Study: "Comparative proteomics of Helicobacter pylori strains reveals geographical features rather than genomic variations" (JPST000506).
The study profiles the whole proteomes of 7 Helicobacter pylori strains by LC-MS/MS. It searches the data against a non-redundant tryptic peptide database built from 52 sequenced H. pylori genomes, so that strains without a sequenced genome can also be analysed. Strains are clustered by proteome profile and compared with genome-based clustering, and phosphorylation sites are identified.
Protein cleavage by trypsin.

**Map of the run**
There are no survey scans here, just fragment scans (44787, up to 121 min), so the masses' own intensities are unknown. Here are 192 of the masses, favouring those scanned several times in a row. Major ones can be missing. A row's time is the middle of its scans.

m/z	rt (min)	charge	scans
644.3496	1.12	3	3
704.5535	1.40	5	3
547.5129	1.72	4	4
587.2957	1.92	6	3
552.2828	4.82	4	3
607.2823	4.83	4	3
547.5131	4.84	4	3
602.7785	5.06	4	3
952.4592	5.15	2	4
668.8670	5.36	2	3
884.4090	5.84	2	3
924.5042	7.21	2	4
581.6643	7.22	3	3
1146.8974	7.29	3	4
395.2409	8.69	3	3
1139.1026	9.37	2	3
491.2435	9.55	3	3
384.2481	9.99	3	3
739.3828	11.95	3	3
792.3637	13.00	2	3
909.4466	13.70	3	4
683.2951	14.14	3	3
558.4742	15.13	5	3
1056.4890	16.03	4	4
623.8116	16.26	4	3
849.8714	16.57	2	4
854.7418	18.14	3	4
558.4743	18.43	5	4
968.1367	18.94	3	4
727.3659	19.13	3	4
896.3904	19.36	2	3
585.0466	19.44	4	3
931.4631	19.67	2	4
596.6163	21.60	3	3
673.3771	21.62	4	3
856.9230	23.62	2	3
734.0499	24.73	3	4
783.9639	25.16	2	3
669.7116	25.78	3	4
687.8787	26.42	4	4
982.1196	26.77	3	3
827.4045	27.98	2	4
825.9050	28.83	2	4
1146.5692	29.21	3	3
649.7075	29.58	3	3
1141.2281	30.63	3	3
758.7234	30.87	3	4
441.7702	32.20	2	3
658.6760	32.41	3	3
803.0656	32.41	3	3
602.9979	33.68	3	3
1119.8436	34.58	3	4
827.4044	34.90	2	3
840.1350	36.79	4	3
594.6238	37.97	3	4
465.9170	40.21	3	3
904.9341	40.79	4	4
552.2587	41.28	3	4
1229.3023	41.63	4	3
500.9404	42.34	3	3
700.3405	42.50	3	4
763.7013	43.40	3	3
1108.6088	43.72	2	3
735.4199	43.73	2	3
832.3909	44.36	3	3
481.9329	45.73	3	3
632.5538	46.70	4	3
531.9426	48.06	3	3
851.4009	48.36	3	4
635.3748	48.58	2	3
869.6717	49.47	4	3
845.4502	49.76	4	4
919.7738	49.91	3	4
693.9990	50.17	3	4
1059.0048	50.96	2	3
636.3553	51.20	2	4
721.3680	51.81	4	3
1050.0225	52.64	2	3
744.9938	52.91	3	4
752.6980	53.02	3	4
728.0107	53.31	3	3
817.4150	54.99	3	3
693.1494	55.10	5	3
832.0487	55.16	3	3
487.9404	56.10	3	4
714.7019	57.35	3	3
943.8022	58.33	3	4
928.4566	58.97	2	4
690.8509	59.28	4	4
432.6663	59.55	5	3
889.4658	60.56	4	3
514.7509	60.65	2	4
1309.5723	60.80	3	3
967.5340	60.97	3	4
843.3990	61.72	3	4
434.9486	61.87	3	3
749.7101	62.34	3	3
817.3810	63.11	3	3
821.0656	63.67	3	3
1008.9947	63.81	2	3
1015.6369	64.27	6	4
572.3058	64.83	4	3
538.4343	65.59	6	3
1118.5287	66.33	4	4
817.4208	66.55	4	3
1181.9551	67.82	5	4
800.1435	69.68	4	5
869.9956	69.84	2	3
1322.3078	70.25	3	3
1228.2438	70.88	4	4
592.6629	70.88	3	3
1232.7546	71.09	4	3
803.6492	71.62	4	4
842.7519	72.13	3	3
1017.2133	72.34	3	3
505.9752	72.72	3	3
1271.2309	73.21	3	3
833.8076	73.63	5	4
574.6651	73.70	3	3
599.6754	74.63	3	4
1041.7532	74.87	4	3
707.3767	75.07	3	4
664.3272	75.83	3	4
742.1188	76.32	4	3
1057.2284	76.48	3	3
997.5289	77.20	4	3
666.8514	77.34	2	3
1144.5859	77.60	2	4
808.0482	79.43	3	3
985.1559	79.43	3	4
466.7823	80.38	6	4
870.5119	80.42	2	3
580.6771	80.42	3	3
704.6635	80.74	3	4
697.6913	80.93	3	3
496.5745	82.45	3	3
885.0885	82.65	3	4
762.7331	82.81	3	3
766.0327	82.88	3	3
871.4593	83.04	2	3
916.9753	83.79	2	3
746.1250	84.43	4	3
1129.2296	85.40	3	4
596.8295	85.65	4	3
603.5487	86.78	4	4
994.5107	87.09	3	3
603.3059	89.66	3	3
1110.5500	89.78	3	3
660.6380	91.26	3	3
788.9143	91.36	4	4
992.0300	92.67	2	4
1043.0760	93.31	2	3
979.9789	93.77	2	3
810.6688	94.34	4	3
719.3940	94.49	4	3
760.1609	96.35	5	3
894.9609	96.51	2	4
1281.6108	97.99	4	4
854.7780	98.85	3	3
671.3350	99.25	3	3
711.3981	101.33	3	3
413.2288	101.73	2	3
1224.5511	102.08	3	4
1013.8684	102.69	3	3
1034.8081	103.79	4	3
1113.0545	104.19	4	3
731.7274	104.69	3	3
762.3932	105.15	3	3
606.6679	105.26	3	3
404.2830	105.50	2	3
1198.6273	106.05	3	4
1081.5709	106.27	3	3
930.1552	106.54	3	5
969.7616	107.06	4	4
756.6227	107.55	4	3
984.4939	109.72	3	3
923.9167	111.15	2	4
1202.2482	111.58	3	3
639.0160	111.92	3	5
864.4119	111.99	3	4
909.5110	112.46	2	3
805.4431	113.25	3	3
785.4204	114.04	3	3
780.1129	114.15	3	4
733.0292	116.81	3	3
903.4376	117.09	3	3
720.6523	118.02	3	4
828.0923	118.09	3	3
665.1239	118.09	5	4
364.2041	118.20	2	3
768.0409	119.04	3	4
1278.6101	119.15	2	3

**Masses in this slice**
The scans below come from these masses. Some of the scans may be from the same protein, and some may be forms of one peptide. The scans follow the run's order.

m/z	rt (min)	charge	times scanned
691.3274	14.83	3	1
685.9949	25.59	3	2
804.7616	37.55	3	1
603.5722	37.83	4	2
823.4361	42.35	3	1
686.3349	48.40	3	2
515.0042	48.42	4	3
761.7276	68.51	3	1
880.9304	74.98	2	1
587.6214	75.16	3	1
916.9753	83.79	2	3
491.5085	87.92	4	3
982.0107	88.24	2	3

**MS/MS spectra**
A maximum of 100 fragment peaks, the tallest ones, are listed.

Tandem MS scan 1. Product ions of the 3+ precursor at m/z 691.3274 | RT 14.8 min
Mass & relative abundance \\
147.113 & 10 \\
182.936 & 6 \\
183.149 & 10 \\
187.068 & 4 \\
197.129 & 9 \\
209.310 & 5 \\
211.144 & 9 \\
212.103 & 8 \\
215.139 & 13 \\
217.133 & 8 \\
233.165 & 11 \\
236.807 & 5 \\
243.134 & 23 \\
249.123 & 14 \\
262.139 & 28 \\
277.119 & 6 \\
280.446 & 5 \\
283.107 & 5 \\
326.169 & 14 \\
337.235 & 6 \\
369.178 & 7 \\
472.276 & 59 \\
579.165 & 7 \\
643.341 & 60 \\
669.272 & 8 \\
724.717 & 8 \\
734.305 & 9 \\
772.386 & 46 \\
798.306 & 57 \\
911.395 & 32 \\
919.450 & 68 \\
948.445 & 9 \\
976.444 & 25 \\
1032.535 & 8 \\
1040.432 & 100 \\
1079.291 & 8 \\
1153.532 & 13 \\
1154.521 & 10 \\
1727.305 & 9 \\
Sequences that fit:
1) M[+15.9949]RDYSELEIFEGNPLDK 99%
Fragment ions: 147.113 (y1), 183.149 (internal PL-CO), 211.144 (internal PL), 212.103 (internal NP), 215.139 (internal EL-CO), 243.134 (internal EL), 249.123 (internal FE-CO), 262.139 (y2), 277.119 (internal FE), 283.107 (b4-NH3++), 326.169 (internal PLD), 472.276 (y4), 643.341 (y6), 669.272 (b5), 734.305 (b6-CH4SO), 772.386 (y7), 798.306 (b6), 911.395 (b7), 919.450 (y8), 1032.535 (y9), 1040.432 (b8), 1153.532 (b9)

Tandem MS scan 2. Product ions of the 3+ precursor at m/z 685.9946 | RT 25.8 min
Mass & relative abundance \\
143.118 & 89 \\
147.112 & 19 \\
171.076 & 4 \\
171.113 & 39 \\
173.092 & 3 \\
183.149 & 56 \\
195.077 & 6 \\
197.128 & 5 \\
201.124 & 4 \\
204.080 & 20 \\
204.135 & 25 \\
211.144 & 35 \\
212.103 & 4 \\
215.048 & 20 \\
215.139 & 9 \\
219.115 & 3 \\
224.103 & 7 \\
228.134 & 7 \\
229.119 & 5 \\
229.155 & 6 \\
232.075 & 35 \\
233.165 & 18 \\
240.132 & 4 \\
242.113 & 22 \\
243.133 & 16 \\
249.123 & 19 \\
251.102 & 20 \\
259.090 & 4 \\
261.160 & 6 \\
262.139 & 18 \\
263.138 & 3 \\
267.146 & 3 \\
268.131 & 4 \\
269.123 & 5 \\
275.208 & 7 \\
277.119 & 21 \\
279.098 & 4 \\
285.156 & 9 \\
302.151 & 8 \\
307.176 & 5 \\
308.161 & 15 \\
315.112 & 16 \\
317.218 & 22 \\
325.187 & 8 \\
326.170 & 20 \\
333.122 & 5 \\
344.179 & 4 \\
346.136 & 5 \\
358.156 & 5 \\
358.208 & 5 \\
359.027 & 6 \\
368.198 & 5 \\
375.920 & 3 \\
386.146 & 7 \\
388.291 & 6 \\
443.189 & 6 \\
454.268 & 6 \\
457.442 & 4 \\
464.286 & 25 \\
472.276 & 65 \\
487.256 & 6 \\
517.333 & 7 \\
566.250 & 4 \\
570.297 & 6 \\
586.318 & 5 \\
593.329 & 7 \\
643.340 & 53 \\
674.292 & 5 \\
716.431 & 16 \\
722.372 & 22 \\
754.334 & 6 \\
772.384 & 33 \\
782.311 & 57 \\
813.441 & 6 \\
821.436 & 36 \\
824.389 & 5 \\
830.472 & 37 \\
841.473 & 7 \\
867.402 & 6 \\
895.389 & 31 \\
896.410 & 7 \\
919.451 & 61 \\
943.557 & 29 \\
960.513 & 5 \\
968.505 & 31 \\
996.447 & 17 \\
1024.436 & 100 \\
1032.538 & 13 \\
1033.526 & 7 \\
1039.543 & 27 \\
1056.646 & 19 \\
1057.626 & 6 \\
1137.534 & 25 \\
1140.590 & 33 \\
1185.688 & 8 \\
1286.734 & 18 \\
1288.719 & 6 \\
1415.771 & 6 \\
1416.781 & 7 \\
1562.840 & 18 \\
Compared with scan 1, the neutral mass is about 16.00 Da lighter. Recurring here: that scan's y1, y2, y4, y6, y7, y8 and y9. Shifted by that mass: scan 1's b6 to 782.311, b7 to 895.389, b8 to 1024.436, b9 to 1137.534.
Sequences that fit:
1) MRDYSELEIFEGNPLDK 99%
Fragment ions: 147.112 (y1), 262.139 (y2), 269.123 (internal GNP), 325.187 (internal NPL), 326.170 (internal PLD), 386.146 (b3-NH3), 454.268 (y4-H2O), 472.276 (y4), 586.318 (y5), 643.340 (y6), 772.384 (y7), 782.311 (b6), 867.402 (a7), 895.389 (b7), 919.451 (y8), 996.447 (a8), 1024.436 (b8), 1032.538 (y9), 1137.534 (b9)

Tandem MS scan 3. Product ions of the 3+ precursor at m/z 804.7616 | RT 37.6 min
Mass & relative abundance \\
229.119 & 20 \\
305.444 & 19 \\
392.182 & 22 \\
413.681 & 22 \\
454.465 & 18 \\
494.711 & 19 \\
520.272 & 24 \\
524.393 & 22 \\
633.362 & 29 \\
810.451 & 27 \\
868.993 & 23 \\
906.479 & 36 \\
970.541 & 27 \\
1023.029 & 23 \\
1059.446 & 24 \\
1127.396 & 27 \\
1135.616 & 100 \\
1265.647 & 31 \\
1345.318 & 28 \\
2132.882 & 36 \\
Sequences that fit:
1) KYDLILC[+57.0215]LQEPDIHQIDGLK at M+1 90%
Fragment ions: 392.182 (internal YDL), 633.362 (b5), 810.451 (y7), 906.479 (b7), 1135.616 (y10)

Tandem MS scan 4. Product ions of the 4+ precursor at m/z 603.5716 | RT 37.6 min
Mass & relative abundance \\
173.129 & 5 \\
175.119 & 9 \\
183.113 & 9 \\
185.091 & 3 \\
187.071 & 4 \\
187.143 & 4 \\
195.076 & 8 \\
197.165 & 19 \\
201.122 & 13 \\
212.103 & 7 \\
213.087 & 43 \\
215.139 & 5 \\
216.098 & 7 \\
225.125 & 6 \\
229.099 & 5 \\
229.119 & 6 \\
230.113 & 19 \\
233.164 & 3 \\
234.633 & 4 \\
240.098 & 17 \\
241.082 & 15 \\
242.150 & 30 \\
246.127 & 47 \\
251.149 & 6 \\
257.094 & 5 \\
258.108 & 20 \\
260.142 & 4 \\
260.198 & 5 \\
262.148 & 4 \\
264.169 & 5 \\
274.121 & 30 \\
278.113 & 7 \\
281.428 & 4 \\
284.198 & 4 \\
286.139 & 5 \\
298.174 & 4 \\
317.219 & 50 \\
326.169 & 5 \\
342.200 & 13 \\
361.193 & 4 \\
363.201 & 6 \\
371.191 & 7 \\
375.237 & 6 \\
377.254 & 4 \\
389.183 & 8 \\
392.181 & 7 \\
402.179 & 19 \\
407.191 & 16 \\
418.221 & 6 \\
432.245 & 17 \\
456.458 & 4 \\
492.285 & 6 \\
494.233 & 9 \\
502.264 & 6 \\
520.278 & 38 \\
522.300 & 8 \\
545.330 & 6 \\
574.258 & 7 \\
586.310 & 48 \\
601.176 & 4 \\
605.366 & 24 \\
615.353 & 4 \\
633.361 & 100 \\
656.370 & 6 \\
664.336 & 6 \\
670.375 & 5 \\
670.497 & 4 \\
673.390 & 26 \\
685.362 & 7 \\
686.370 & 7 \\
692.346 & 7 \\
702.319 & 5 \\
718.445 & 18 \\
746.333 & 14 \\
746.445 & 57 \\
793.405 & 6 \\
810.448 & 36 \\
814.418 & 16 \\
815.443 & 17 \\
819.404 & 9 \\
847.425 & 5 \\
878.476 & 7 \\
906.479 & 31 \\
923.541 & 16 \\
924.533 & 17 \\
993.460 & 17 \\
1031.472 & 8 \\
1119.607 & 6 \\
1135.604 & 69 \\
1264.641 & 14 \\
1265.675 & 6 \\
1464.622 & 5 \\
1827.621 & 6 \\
Sequences that fit:
1) KYDLILC[+57.0215]LQEPDIHQIDGLK 99%
Fragment ions: 185.091 (internal PD-CO), 201.122 (internal DL-CO), 213.087 (internal PD), 229.119 (internal DL), 230.113 (internal QE-CO), 240.098 (internal QE-H2O), 242.150 (internal LQ), 246.127 (internal LC[+57.0215]-CO), 251.149 (internal IH), 258.108 (internal QE), 260.198 (y2), 264.169 (a2), 274.121 (internal LC[+57.0215]), 286.139 (internal IDG), 317.219 (y3), 326.169 (internal PDI), 342.200 (internal DLI), 371.191 (internal LQE), 389.183 (b3-H2O), 392.181 (internal YDL), 402.179 (internal C[+57.0215]LQ), 407.191 (b3), 432.245 (y4), 492.285 (a4), 494.233 (internal DIHQ), 502.264 (b4-H2O), 520.278 (b4), 545.330 (y5), 605.366 (a5), 615.353 (b5-H2O), 633.361 (b5), 656.370 (y6-NH3), 673.390 (y6), 746.445 (b6), 810.448 (y7), 878.476 (a7), 906.479 (b7), 923.541 (y8), 1135.604 (y10), 1264.641 (y11)

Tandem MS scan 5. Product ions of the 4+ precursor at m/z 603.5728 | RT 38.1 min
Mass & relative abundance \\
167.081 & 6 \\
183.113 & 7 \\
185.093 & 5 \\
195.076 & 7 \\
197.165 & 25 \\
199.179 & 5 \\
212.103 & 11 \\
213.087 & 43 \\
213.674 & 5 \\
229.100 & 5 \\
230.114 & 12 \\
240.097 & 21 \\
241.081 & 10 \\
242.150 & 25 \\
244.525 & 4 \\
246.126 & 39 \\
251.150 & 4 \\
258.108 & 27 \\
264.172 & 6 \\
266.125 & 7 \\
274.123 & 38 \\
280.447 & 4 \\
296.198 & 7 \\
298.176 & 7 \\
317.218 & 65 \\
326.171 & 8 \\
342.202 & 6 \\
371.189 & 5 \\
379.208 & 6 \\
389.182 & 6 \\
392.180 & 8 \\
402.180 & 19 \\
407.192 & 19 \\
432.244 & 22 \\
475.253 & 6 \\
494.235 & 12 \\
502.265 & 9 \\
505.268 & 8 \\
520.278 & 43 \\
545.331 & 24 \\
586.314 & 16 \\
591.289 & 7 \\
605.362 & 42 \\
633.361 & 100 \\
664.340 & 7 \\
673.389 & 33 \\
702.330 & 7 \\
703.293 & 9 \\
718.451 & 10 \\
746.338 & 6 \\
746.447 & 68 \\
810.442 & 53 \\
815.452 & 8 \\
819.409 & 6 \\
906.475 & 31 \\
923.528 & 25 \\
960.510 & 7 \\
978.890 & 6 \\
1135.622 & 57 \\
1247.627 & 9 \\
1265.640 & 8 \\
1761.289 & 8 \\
Same precursor as scan 4. Recurring here: scan 4's b7, y3, y4, y5, y6, y7, y8 and y10.
Sequences that fit:
1) KYDLILC[+57.0215]LQEPDIHQIDGLK 99%
Fragment ions: 185.093 (internal PD-CO), 213.087 (internal PD), 230.114 (internal QE-CO), 240.097 (internal QE-H2O), 242.150 (internal LQ), 246.126 (internal LC[+57.0215]-CO), 251.150 (internal IH), 258.108 (internal QE), 264.172 (a2), 266.125 (internal HQ), 274.123 (internal LC[+57.0215]), 317.218 (y3), 326.171 (internal PDI), 342.202 (internal DLI), 371.189 (internal LQE), 379.208 (y10+++), 389.182 (b3-H2O), 392.180 (internal YDL), 402.180 (internal C[+57.0215]LQ), 407.192 (b3), 432.244 (y4), 494.235 (internal DIHQ), 502.265 (b4-H2O), 505.268 (internal YDLI), 520.278 (b4), 545.331 (y5), 591.289 (internal PDIHQ), 605.362 (a5), 633.361 (b5), 673.389 (y6), 718.451 (a6), 746.447 (b6), 810.442 (y7), 906.475 (b7), 923.528 (y8), 1135.622 (y10), 1247.627 (y11-NH3)

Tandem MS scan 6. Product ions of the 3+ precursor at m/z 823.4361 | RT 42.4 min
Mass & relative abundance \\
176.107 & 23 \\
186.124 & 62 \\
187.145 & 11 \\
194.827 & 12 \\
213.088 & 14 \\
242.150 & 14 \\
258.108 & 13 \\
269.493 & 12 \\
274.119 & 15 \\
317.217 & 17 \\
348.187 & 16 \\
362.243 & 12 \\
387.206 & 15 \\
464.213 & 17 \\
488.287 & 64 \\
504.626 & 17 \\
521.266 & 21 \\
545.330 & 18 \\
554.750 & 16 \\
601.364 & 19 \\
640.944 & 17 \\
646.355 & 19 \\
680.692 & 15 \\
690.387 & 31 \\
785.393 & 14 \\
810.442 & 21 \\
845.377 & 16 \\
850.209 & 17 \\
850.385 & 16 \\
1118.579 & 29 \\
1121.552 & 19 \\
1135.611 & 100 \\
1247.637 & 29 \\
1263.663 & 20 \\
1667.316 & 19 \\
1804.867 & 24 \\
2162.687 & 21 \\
Sequences that fit:
1) [+57.0215]-KYDLILC[+57.0215]LQEPDIHQIDGLK 30%
2) K[+57.0215]YDLILC[+57.0215]LQEPDIHQIDGLK 10%
Fragment ions for the leading candidate: 186.124 (b1), 317.217 (y3), 387.206 (internal ILC[+57.0215]), 464.213 (b3), 545.330 (y5), 690.387 (b5), 810.442 (y7), 1118.579 (y10-NH3), 1135.611 (y10), 1247.637 (y11-NH3)

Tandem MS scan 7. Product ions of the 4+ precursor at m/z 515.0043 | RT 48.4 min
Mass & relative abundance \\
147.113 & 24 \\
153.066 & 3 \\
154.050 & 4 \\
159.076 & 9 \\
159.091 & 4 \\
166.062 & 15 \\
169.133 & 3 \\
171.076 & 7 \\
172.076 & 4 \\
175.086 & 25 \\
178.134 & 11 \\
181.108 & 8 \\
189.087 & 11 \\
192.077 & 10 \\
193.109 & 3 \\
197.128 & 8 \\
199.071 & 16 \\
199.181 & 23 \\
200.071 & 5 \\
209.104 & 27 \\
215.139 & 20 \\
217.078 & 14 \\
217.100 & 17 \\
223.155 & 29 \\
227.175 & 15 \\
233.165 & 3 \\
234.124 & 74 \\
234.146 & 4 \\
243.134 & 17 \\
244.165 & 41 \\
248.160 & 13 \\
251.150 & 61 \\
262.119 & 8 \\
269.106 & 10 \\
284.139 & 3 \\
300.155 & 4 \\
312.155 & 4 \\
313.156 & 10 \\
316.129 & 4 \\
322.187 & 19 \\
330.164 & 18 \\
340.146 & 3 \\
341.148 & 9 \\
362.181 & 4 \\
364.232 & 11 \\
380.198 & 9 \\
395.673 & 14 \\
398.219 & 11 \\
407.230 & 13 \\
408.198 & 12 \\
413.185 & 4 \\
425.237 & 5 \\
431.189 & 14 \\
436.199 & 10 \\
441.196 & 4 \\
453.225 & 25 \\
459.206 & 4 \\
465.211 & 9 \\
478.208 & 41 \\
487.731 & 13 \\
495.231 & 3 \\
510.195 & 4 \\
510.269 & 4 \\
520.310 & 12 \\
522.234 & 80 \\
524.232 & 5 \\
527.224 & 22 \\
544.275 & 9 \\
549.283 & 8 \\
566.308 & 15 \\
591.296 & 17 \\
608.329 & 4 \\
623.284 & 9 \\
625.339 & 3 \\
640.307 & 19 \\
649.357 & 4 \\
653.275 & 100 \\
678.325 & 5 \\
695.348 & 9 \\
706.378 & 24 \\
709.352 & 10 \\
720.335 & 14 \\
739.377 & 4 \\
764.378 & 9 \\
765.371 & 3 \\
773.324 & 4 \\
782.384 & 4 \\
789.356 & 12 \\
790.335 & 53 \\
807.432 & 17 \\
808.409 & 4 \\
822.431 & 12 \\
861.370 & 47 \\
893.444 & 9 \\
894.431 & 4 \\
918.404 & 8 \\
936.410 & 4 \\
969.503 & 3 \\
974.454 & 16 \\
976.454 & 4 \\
Sequences that fit:
1) NFLHIESELLAHMGGC[+57.0215]TK 99%
Fragment ions: 147.113 (y1), 234.124 (a2), 248.160 (y2), 262.119 (b2), 312.155 (internal IES-H2O), 322.187 (internal LAH), 330.164 (internal IES), 340.146 (internal AHM), 364.232 (internal LHI), 395.673 (y7++), 398.219 (internal FLH), 431.189 (y8++), 453.225 (internal LAHM), 459.206 (internal IESE), 465.211 (y4), 487.731 (y9++), 495.231 (b4-NH3), 522.234 (y5), 544.275 (y10++), 653.275 (y6), 790.335 (y7), 861.370 (y8), 974.454 (y9)
Probably mixed in: NPWEIVTGEIYPK (3+), giving 244.165 (y2), 407.230 (y3), 520.310 (y4), 527.224 (b4), 640.307 (b5), 649.357 (y5), 706.378 (y6), 739.377 (b6)

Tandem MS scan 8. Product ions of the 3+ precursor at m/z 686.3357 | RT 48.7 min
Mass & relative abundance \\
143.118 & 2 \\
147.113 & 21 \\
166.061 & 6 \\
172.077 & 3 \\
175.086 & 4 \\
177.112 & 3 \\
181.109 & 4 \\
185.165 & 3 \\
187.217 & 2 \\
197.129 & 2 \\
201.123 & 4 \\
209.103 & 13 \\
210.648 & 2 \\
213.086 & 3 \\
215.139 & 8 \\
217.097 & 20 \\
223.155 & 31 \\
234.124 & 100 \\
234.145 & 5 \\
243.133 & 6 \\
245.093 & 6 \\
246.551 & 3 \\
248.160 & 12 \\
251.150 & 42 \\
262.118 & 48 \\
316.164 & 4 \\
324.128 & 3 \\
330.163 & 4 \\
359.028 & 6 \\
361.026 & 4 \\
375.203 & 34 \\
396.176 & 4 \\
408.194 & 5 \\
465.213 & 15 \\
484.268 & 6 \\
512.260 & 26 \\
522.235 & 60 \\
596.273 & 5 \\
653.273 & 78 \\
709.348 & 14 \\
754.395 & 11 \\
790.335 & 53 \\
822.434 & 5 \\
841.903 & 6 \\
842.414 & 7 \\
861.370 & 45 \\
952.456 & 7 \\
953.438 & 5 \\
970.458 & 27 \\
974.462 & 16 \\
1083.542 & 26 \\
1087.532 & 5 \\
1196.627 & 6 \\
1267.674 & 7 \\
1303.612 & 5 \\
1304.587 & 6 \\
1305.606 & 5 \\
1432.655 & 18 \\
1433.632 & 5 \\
The same neutral mass as scan 7, at another charge and at about the same time. The peaks in common include that scan's y1, y2, y4, y5, y6, y7, y8 and y9.
Sequences that fit:
1) NFLHIESELLAHMGGC[+57.0215]TK 99%
Fragment ions: 147.113 (y1), 181.109 (internal AH-CO), 209.103 (internal AH), 215.139 (internal IE-CO), 223.155 (internal LH-CO), 234.124 (a2), 243.133 (internal IE), 245.093 (b2-NH3), 248.160 (y2), 251.150 (internal LH), 262.118 (b2), 330.163 (internal IES), 375.203 (b3), 408.194 (y3), 465.213 (y4), 484.268 (a4), 512.260 (b4), 522.235 (y5), 653.273 (y6), 754.395 (b6), 790.335 (y7), 841.903 (y15++), 861.370 (y8), 952.456 (b8-H2O), 953.438 (b8-NH3), 970.458 (b8), 974.462 (y9), 1083.542 (b9), 1087.532 (y10), 1196.627 (b10), 1267.674 (b11), 1303.612 (y12), 1432.655 (y13)

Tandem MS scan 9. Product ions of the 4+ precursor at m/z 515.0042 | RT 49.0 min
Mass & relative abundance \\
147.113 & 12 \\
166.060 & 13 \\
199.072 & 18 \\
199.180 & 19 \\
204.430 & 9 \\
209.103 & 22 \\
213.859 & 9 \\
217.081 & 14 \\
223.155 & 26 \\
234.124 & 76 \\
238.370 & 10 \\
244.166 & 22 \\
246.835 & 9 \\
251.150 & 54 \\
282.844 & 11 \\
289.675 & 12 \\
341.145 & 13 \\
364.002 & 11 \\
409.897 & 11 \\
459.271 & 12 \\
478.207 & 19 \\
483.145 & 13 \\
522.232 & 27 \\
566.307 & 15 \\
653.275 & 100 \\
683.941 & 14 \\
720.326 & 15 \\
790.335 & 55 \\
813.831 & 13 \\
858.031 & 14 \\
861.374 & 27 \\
The same precursor as scan 7. Shared peaks include scan 7's y1, y5, y6, y7 and y8.
Sequences that fit:
1) NFLHIESELLAHMGGC[+57.0215]TK 90%
Fragment ions: 147.113 (y1), 199.072 (internal ES-H2O), 209.103 (internal AH), 217.081 (internal ES), 223.155 (internal LH-CO), 234.124 (a2), 251.150 (internal LH), 522.232 (y5), 653.275 (y6), 790.335 (y7), 861.374 (y8)

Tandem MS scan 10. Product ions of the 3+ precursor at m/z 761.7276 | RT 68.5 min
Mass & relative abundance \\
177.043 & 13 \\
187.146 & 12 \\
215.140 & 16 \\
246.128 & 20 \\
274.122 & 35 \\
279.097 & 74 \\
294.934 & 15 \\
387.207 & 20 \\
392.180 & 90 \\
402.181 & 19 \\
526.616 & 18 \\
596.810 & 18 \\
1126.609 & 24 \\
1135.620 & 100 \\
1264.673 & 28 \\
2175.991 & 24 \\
Against scan 4, the neutral mass is about 128.10 Da lighter. Shared peaks include that scan's y10. Moved by the same mass: scan 4's b3 to 279.097 (b2 here), b4 to 392.180 (b3 here).
Sequences that fit:
1) YDLILC[+57.0215]LQEPDIHQIDGLK 60%
Fragment ions: 246.128 (internal LC[+57.0215]-CO), 274.122 (internal LC[+57.0215]), 279.097 (b2), 387.207 (internal ILC[+57.0215]), 392.180 (b3), 402.181 (internal C[+57.0215]LQ), 1135.620 (y10), 1264.673 (y11)

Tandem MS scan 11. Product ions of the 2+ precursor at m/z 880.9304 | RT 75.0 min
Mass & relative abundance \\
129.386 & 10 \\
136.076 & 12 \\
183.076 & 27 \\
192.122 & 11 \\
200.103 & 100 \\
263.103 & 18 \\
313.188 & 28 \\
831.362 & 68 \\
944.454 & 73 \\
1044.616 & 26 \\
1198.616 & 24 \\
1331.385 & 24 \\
Sequences that fit:
1) AQLFDEIIYYGDSAR 45%
2) AQIFDEIIYYGDSAR 45%
Fragment ions for the leading candidate: 136.076 (immonium Y), 183.076 (b2-NH3), 200.103 (b2), 263.103 (internal FD), 313.188 (b3), 831.362 (y7), 944.454 (y8)

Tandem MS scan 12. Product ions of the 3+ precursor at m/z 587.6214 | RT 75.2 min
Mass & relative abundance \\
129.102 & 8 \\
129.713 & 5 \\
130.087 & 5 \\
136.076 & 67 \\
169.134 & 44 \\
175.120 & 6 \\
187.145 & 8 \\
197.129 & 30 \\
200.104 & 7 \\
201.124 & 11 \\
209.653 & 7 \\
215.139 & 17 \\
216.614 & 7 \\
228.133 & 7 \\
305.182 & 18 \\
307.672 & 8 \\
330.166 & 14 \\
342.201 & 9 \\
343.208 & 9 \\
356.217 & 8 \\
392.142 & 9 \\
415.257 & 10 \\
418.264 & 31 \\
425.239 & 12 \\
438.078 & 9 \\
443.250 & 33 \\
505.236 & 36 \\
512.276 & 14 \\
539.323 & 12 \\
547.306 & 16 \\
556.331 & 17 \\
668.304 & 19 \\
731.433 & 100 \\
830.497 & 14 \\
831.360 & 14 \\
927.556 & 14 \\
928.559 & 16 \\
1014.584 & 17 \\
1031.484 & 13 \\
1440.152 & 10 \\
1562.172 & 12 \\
Sequences that fit:
1) AQLFDEIIYYGDSAR 45%
2) AQIFDEIIYYGDSAR 45%
Fragment ions for the leading candidate: 136.076 (immonium Y), 175.120 (y1), 200.104 (b2), 356.217 (internal EII), 505.236 (y5), 668.304 (y6), 831.360 (y7)

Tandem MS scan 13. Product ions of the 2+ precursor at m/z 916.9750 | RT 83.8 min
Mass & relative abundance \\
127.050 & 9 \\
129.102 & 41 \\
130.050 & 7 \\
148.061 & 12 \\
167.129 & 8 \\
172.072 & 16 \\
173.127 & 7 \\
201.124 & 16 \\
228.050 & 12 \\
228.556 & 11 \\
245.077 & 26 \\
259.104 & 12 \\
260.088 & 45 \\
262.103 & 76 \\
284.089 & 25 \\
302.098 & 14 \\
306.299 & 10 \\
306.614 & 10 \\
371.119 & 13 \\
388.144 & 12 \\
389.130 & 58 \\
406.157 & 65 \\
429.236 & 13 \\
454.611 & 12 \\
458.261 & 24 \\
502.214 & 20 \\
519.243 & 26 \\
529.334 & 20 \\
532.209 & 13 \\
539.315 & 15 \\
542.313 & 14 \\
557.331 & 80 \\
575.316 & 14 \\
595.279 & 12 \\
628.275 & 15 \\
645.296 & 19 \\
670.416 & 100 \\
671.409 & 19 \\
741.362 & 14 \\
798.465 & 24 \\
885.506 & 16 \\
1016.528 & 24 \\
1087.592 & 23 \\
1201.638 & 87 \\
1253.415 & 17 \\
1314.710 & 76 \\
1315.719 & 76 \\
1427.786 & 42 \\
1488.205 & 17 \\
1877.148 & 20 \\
Sequences that fit:
1) KTDIVIQSMANILSGNE 99%
Fragment ions: 130.050 (y1-H2O), 148.061 (y1), 172.072 (internal GN), 173.127 (internal LS-CO), 201.124 (internal LS), 245.077 (y2-NH3), 259.104 (internal SGN), 262.103 (y2), 302.098 (y3-NH3), 388.144 (y4-H2O), 389.130 (y4-NH3), 406.157 (y4), 429.236 (internal TDIV), 458.261 (b4), 502.214 (y5-NH3), 519.243 (y5), 529.334 (a5), 539.315 (b5-H2O), 557.331 (b5), 670.416 (b6), 798.465 (b7), 885.506 (b8), 1087.592 (b10), 1201.638 (b11), 1314.710 (b12), 1315.719 (b12 isotope), 1427.786 (b13)

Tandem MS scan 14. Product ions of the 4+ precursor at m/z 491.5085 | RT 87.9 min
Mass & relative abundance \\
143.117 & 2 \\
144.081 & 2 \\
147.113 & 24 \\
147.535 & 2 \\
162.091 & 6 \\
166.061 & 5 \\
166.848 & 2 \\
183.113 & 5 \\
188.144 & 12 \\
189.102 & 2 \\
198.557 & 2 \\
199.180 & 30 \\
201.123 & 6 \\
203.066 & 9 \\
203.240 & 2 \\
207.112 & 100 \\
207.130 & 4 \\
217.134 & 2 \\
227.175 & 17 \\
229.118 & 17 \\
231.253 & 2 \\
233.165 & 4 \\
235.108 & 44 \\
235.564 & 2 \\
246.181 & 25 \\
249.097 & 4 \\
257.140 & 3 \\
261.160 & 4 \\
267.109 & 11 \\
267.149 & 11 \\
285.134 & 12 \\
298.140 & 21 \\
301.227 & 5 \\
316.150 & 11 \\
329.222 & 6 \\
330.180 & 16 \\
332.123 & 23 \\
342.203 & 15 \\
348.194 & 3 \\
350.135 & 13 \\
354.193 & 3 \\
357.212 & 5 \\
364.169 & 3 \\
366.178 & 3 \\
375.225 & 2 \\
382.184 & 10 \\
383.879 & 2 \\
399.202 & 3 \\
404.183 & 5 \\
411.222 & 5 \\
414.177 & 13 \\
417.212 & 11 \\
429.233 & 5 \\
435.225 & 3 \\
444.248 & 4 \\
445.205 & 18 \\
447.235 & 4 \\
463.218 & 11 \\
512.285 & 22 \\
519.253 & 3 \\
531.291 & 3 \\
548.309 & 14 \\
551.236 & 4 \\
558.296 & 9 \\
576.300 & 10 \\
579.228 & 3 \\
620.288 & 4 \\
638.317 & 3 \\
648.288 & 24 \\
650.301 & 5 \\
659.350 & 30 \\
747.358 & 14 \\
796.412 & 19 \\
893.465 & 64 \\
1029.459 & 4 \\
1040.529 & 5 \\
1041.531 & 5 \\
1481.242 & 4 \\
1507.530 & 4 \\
Sequences that fit:
1) ILDSFISFFPHFHEVK 99%
Fragment ions: 147.113 (y1), 199.180 (a2), 227.175 (b2), 246.181 (y2), 298.140 (internal LDS-H2O), 316.150 (internal LDS), 330.180 (y5++), 332.123 (internal DSF-H2O), 342.203 (b3), 348.194 (internal SFI), 350.135 (internal DSF), 357.212 (y3-H2O), 366.178 (internal HEV), 375.225 (y3), 411.222 (b4-H2O), 414.177 (internal FHE), 429.233 (b4), 435.225 (internal SFIS), 447.235 (y7++), 463.218 (internal LDSF), 512.285 (y4), 548.309 (a5), 551.236 (internal HFHE), 558.296 (b5-H2O), 576.300 (b5), 648.288 (internal PHFHE), 659.350 (y5), 747.358 (internal PHFHEV), 796.412 (y6), 893.465 (y7), 1040.529 (y8), 1041.531 (y8 isotope)

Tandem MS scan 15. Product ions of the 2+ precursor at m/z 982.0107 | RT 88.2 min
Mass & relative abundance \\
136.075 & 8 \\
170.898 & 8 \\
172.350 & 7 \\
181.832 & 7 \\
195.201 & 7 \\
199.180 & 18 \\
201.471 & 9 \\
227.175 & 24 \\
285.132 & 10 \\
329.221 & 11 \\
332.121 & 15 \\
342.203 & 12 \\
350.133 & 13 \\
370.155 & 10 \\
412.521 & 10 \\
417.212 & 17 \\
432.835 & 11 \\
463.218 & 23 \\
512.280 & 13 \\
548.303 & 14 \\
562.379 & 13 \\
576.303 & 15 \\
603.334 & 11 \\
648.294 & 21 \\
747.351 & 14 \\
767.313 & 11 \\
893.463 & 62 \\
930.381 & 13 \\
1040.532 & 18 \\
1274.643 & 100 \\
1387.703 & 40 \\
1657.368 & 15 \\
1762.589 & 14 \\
Same neutral mass as scan 14, at another charge and at about the same time. Shared peaks include scan 14's b2, b3, b5, y4, y7 and y8.
Sequences that fit:
1) ILDSFISFFPHFHEVK 90%
Fragment ions: 199.180 (a2), 227.175 (b2), 285.132 (internal HF), 342.203 (b3), 350.133 (internal DSF), 463.218 (internal LDSF), 512.280 (y4), 576.303 (b5), 893.463 (y7), 1040.532 (y8), 1274.643 (y10), 1387.703 (y11)

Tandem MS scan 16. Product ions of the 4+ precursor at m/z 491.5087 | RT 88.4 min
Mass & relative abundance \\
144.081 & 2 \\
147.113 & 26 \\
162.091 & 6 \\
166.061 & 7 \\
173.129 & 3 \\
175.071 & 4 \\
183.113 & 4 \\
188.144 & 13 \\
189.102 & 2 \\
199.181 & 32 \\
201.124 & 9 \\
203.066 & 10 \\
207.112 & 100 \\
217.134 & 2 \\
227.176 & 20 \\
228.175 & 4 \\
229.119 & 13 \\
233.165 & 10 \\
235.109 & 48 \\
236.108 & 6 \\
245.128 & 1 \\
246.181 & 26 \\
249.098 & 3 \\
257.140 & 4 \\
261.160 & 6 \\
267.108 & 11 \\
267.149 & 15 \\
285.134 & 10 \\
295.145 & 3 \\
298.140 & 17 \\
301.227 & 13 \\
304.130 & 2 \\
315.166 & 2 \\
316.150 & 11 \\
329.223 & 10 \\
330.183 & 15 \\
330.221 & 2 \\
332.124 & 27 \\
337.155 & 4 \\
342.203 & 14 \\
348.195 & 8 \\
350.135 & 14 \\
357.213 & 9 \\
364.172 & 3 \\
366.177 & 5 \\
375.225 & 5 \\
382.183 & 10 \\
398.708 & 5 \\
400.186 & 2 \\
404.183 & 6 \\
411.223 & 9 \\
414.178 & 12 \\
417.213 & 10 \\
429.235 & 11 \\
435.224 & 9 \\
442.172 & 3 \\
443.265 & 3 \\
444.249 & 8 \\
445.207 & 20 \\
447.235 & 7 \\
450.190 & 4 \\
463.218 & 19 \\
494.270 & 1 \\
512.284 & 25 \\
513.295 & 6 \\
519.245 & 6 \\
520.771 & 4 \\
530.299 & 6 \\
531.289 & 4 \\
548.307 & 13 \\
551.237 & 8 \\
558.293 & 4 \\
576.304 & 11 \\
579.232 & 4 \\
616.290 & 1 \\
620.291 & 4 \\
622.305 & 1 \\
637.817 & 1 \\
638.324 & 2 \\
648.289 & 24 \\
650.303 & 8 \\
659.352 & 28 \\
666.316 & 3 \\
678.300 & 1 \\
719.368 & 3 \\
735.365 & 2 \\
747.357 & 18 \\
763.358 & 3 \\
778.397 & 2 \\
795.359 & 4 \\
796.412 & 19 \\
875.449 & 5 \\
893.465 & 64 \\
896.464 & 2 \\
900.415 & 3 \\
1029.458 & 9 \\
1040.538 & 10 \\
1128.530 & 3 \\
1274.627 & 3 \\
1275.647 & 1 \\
Same precursor as scan 14. Recurring here: that scan's y3, y4, y5, y5++, y6, y7, y7++ and y8.
Sequences that fit:
1) ILDSFISFFPHFHEVK 99%
Fragment ions: 147.113 (y1), 199.181 (a2), 227.176 (b2), 246.181 (y2), 298.140 (internal LDS-H2O), 316.150 (internal LDS), 330.183 (y5++), 332.124 (internal DSF-H2O), 342.203 (b3), 348.195 (internal SFI), 350.135 (internal DSF), 357.213 (y3-H2O), 366.177 (internal HEV), 375.225 (y3), 398.708 (y6++), 411.223 (b4-H2O), 414.178 (internal FHE), 429.235 (b4), 435.224 (internal SFIS), 447.235 (y7++), 463.218 (internal LDSF), 494.270 (y4-H2O), 512.284 (y4), 519.245 (internal PHFH), 520.771 (y8++), 548.307 (a5), 551.237 (internal HFHE), 558.293 (b5-H2O), 576.304 (b5), 637.817 (y10++), 638.324 (y10++ isotope), 648.289 (internal PHFHE), 659.352 (y5), 747.357 (internal PHFHEV), 778.397 (y6-H2O), 796.412 (y6), 875.449 (y7-H2O), 893.465 (y7), 1040.538 (y8), 1274.627 (y10)

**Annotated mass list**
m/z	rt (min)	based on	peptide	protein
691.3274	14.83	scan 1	M[+15.9949]RDYSELEIFEGNPLDK	DUF2018 family protein (A0A1Q9JB95)
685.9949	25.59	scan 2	MRDYSELEIFEGNPLDK	DUF2018 family protein (A0A1Q9JB95)
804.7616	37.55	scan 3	KYDLILC[+57.0215]LQEPDIHQIDGLK at M+1	speE
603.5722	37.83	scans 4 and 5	KYDLILC[+57.0215]LQEPDIHQIDGLK	speE
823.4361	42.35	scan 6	[+57.0215]-KYDLILC[+57.0215]LQEPDIHQIDGLK (only a guess)	speE, if the peptide is right
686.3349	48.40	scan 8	NFLHIESELLAHMGGC[+57.0215]TK	speE
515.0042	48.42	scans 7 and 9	NFLHIESELLAHMGGC[+57.0215]TK	speE
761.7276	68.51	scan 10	YDLILC[+57.0215]LQEPDIHQIDGLK (uncertain)	speE, if the peptide is right
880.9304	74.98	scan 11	AQLFDEIIYYGDSAR (I or L uncertain)	murI
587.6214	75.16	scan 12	AQLFDEIIYYGDSAR (I or L uncertain)	murI
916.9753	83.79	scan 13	KTDIVIQSMANILSGNE	DUF2018 family protein (A0A1Q9JB95)
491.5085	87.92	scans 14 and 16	ILDSFISFFPHFHEVK	speE
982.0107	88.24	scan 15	ILDSFISFFPHFHEVK	speE

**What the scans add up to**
- Scans 1, 2 and 13: 2 peptides of DUF2018 family protein (BIZ48_00620, A0A1Q9JB95). These scans cover residues 1-17 and 78-94 of its 94 residues.
- Scans 3, 4, 5, 7, 8, 9, 14, 15 and 16: 3 peptides of Polyamine aminopropyltransferase (speE, A0A7K1P121). These scans cover residues 53-70, 106-121 and 139-158 of its 262 residues. Scans 6 and 10 may belong here too.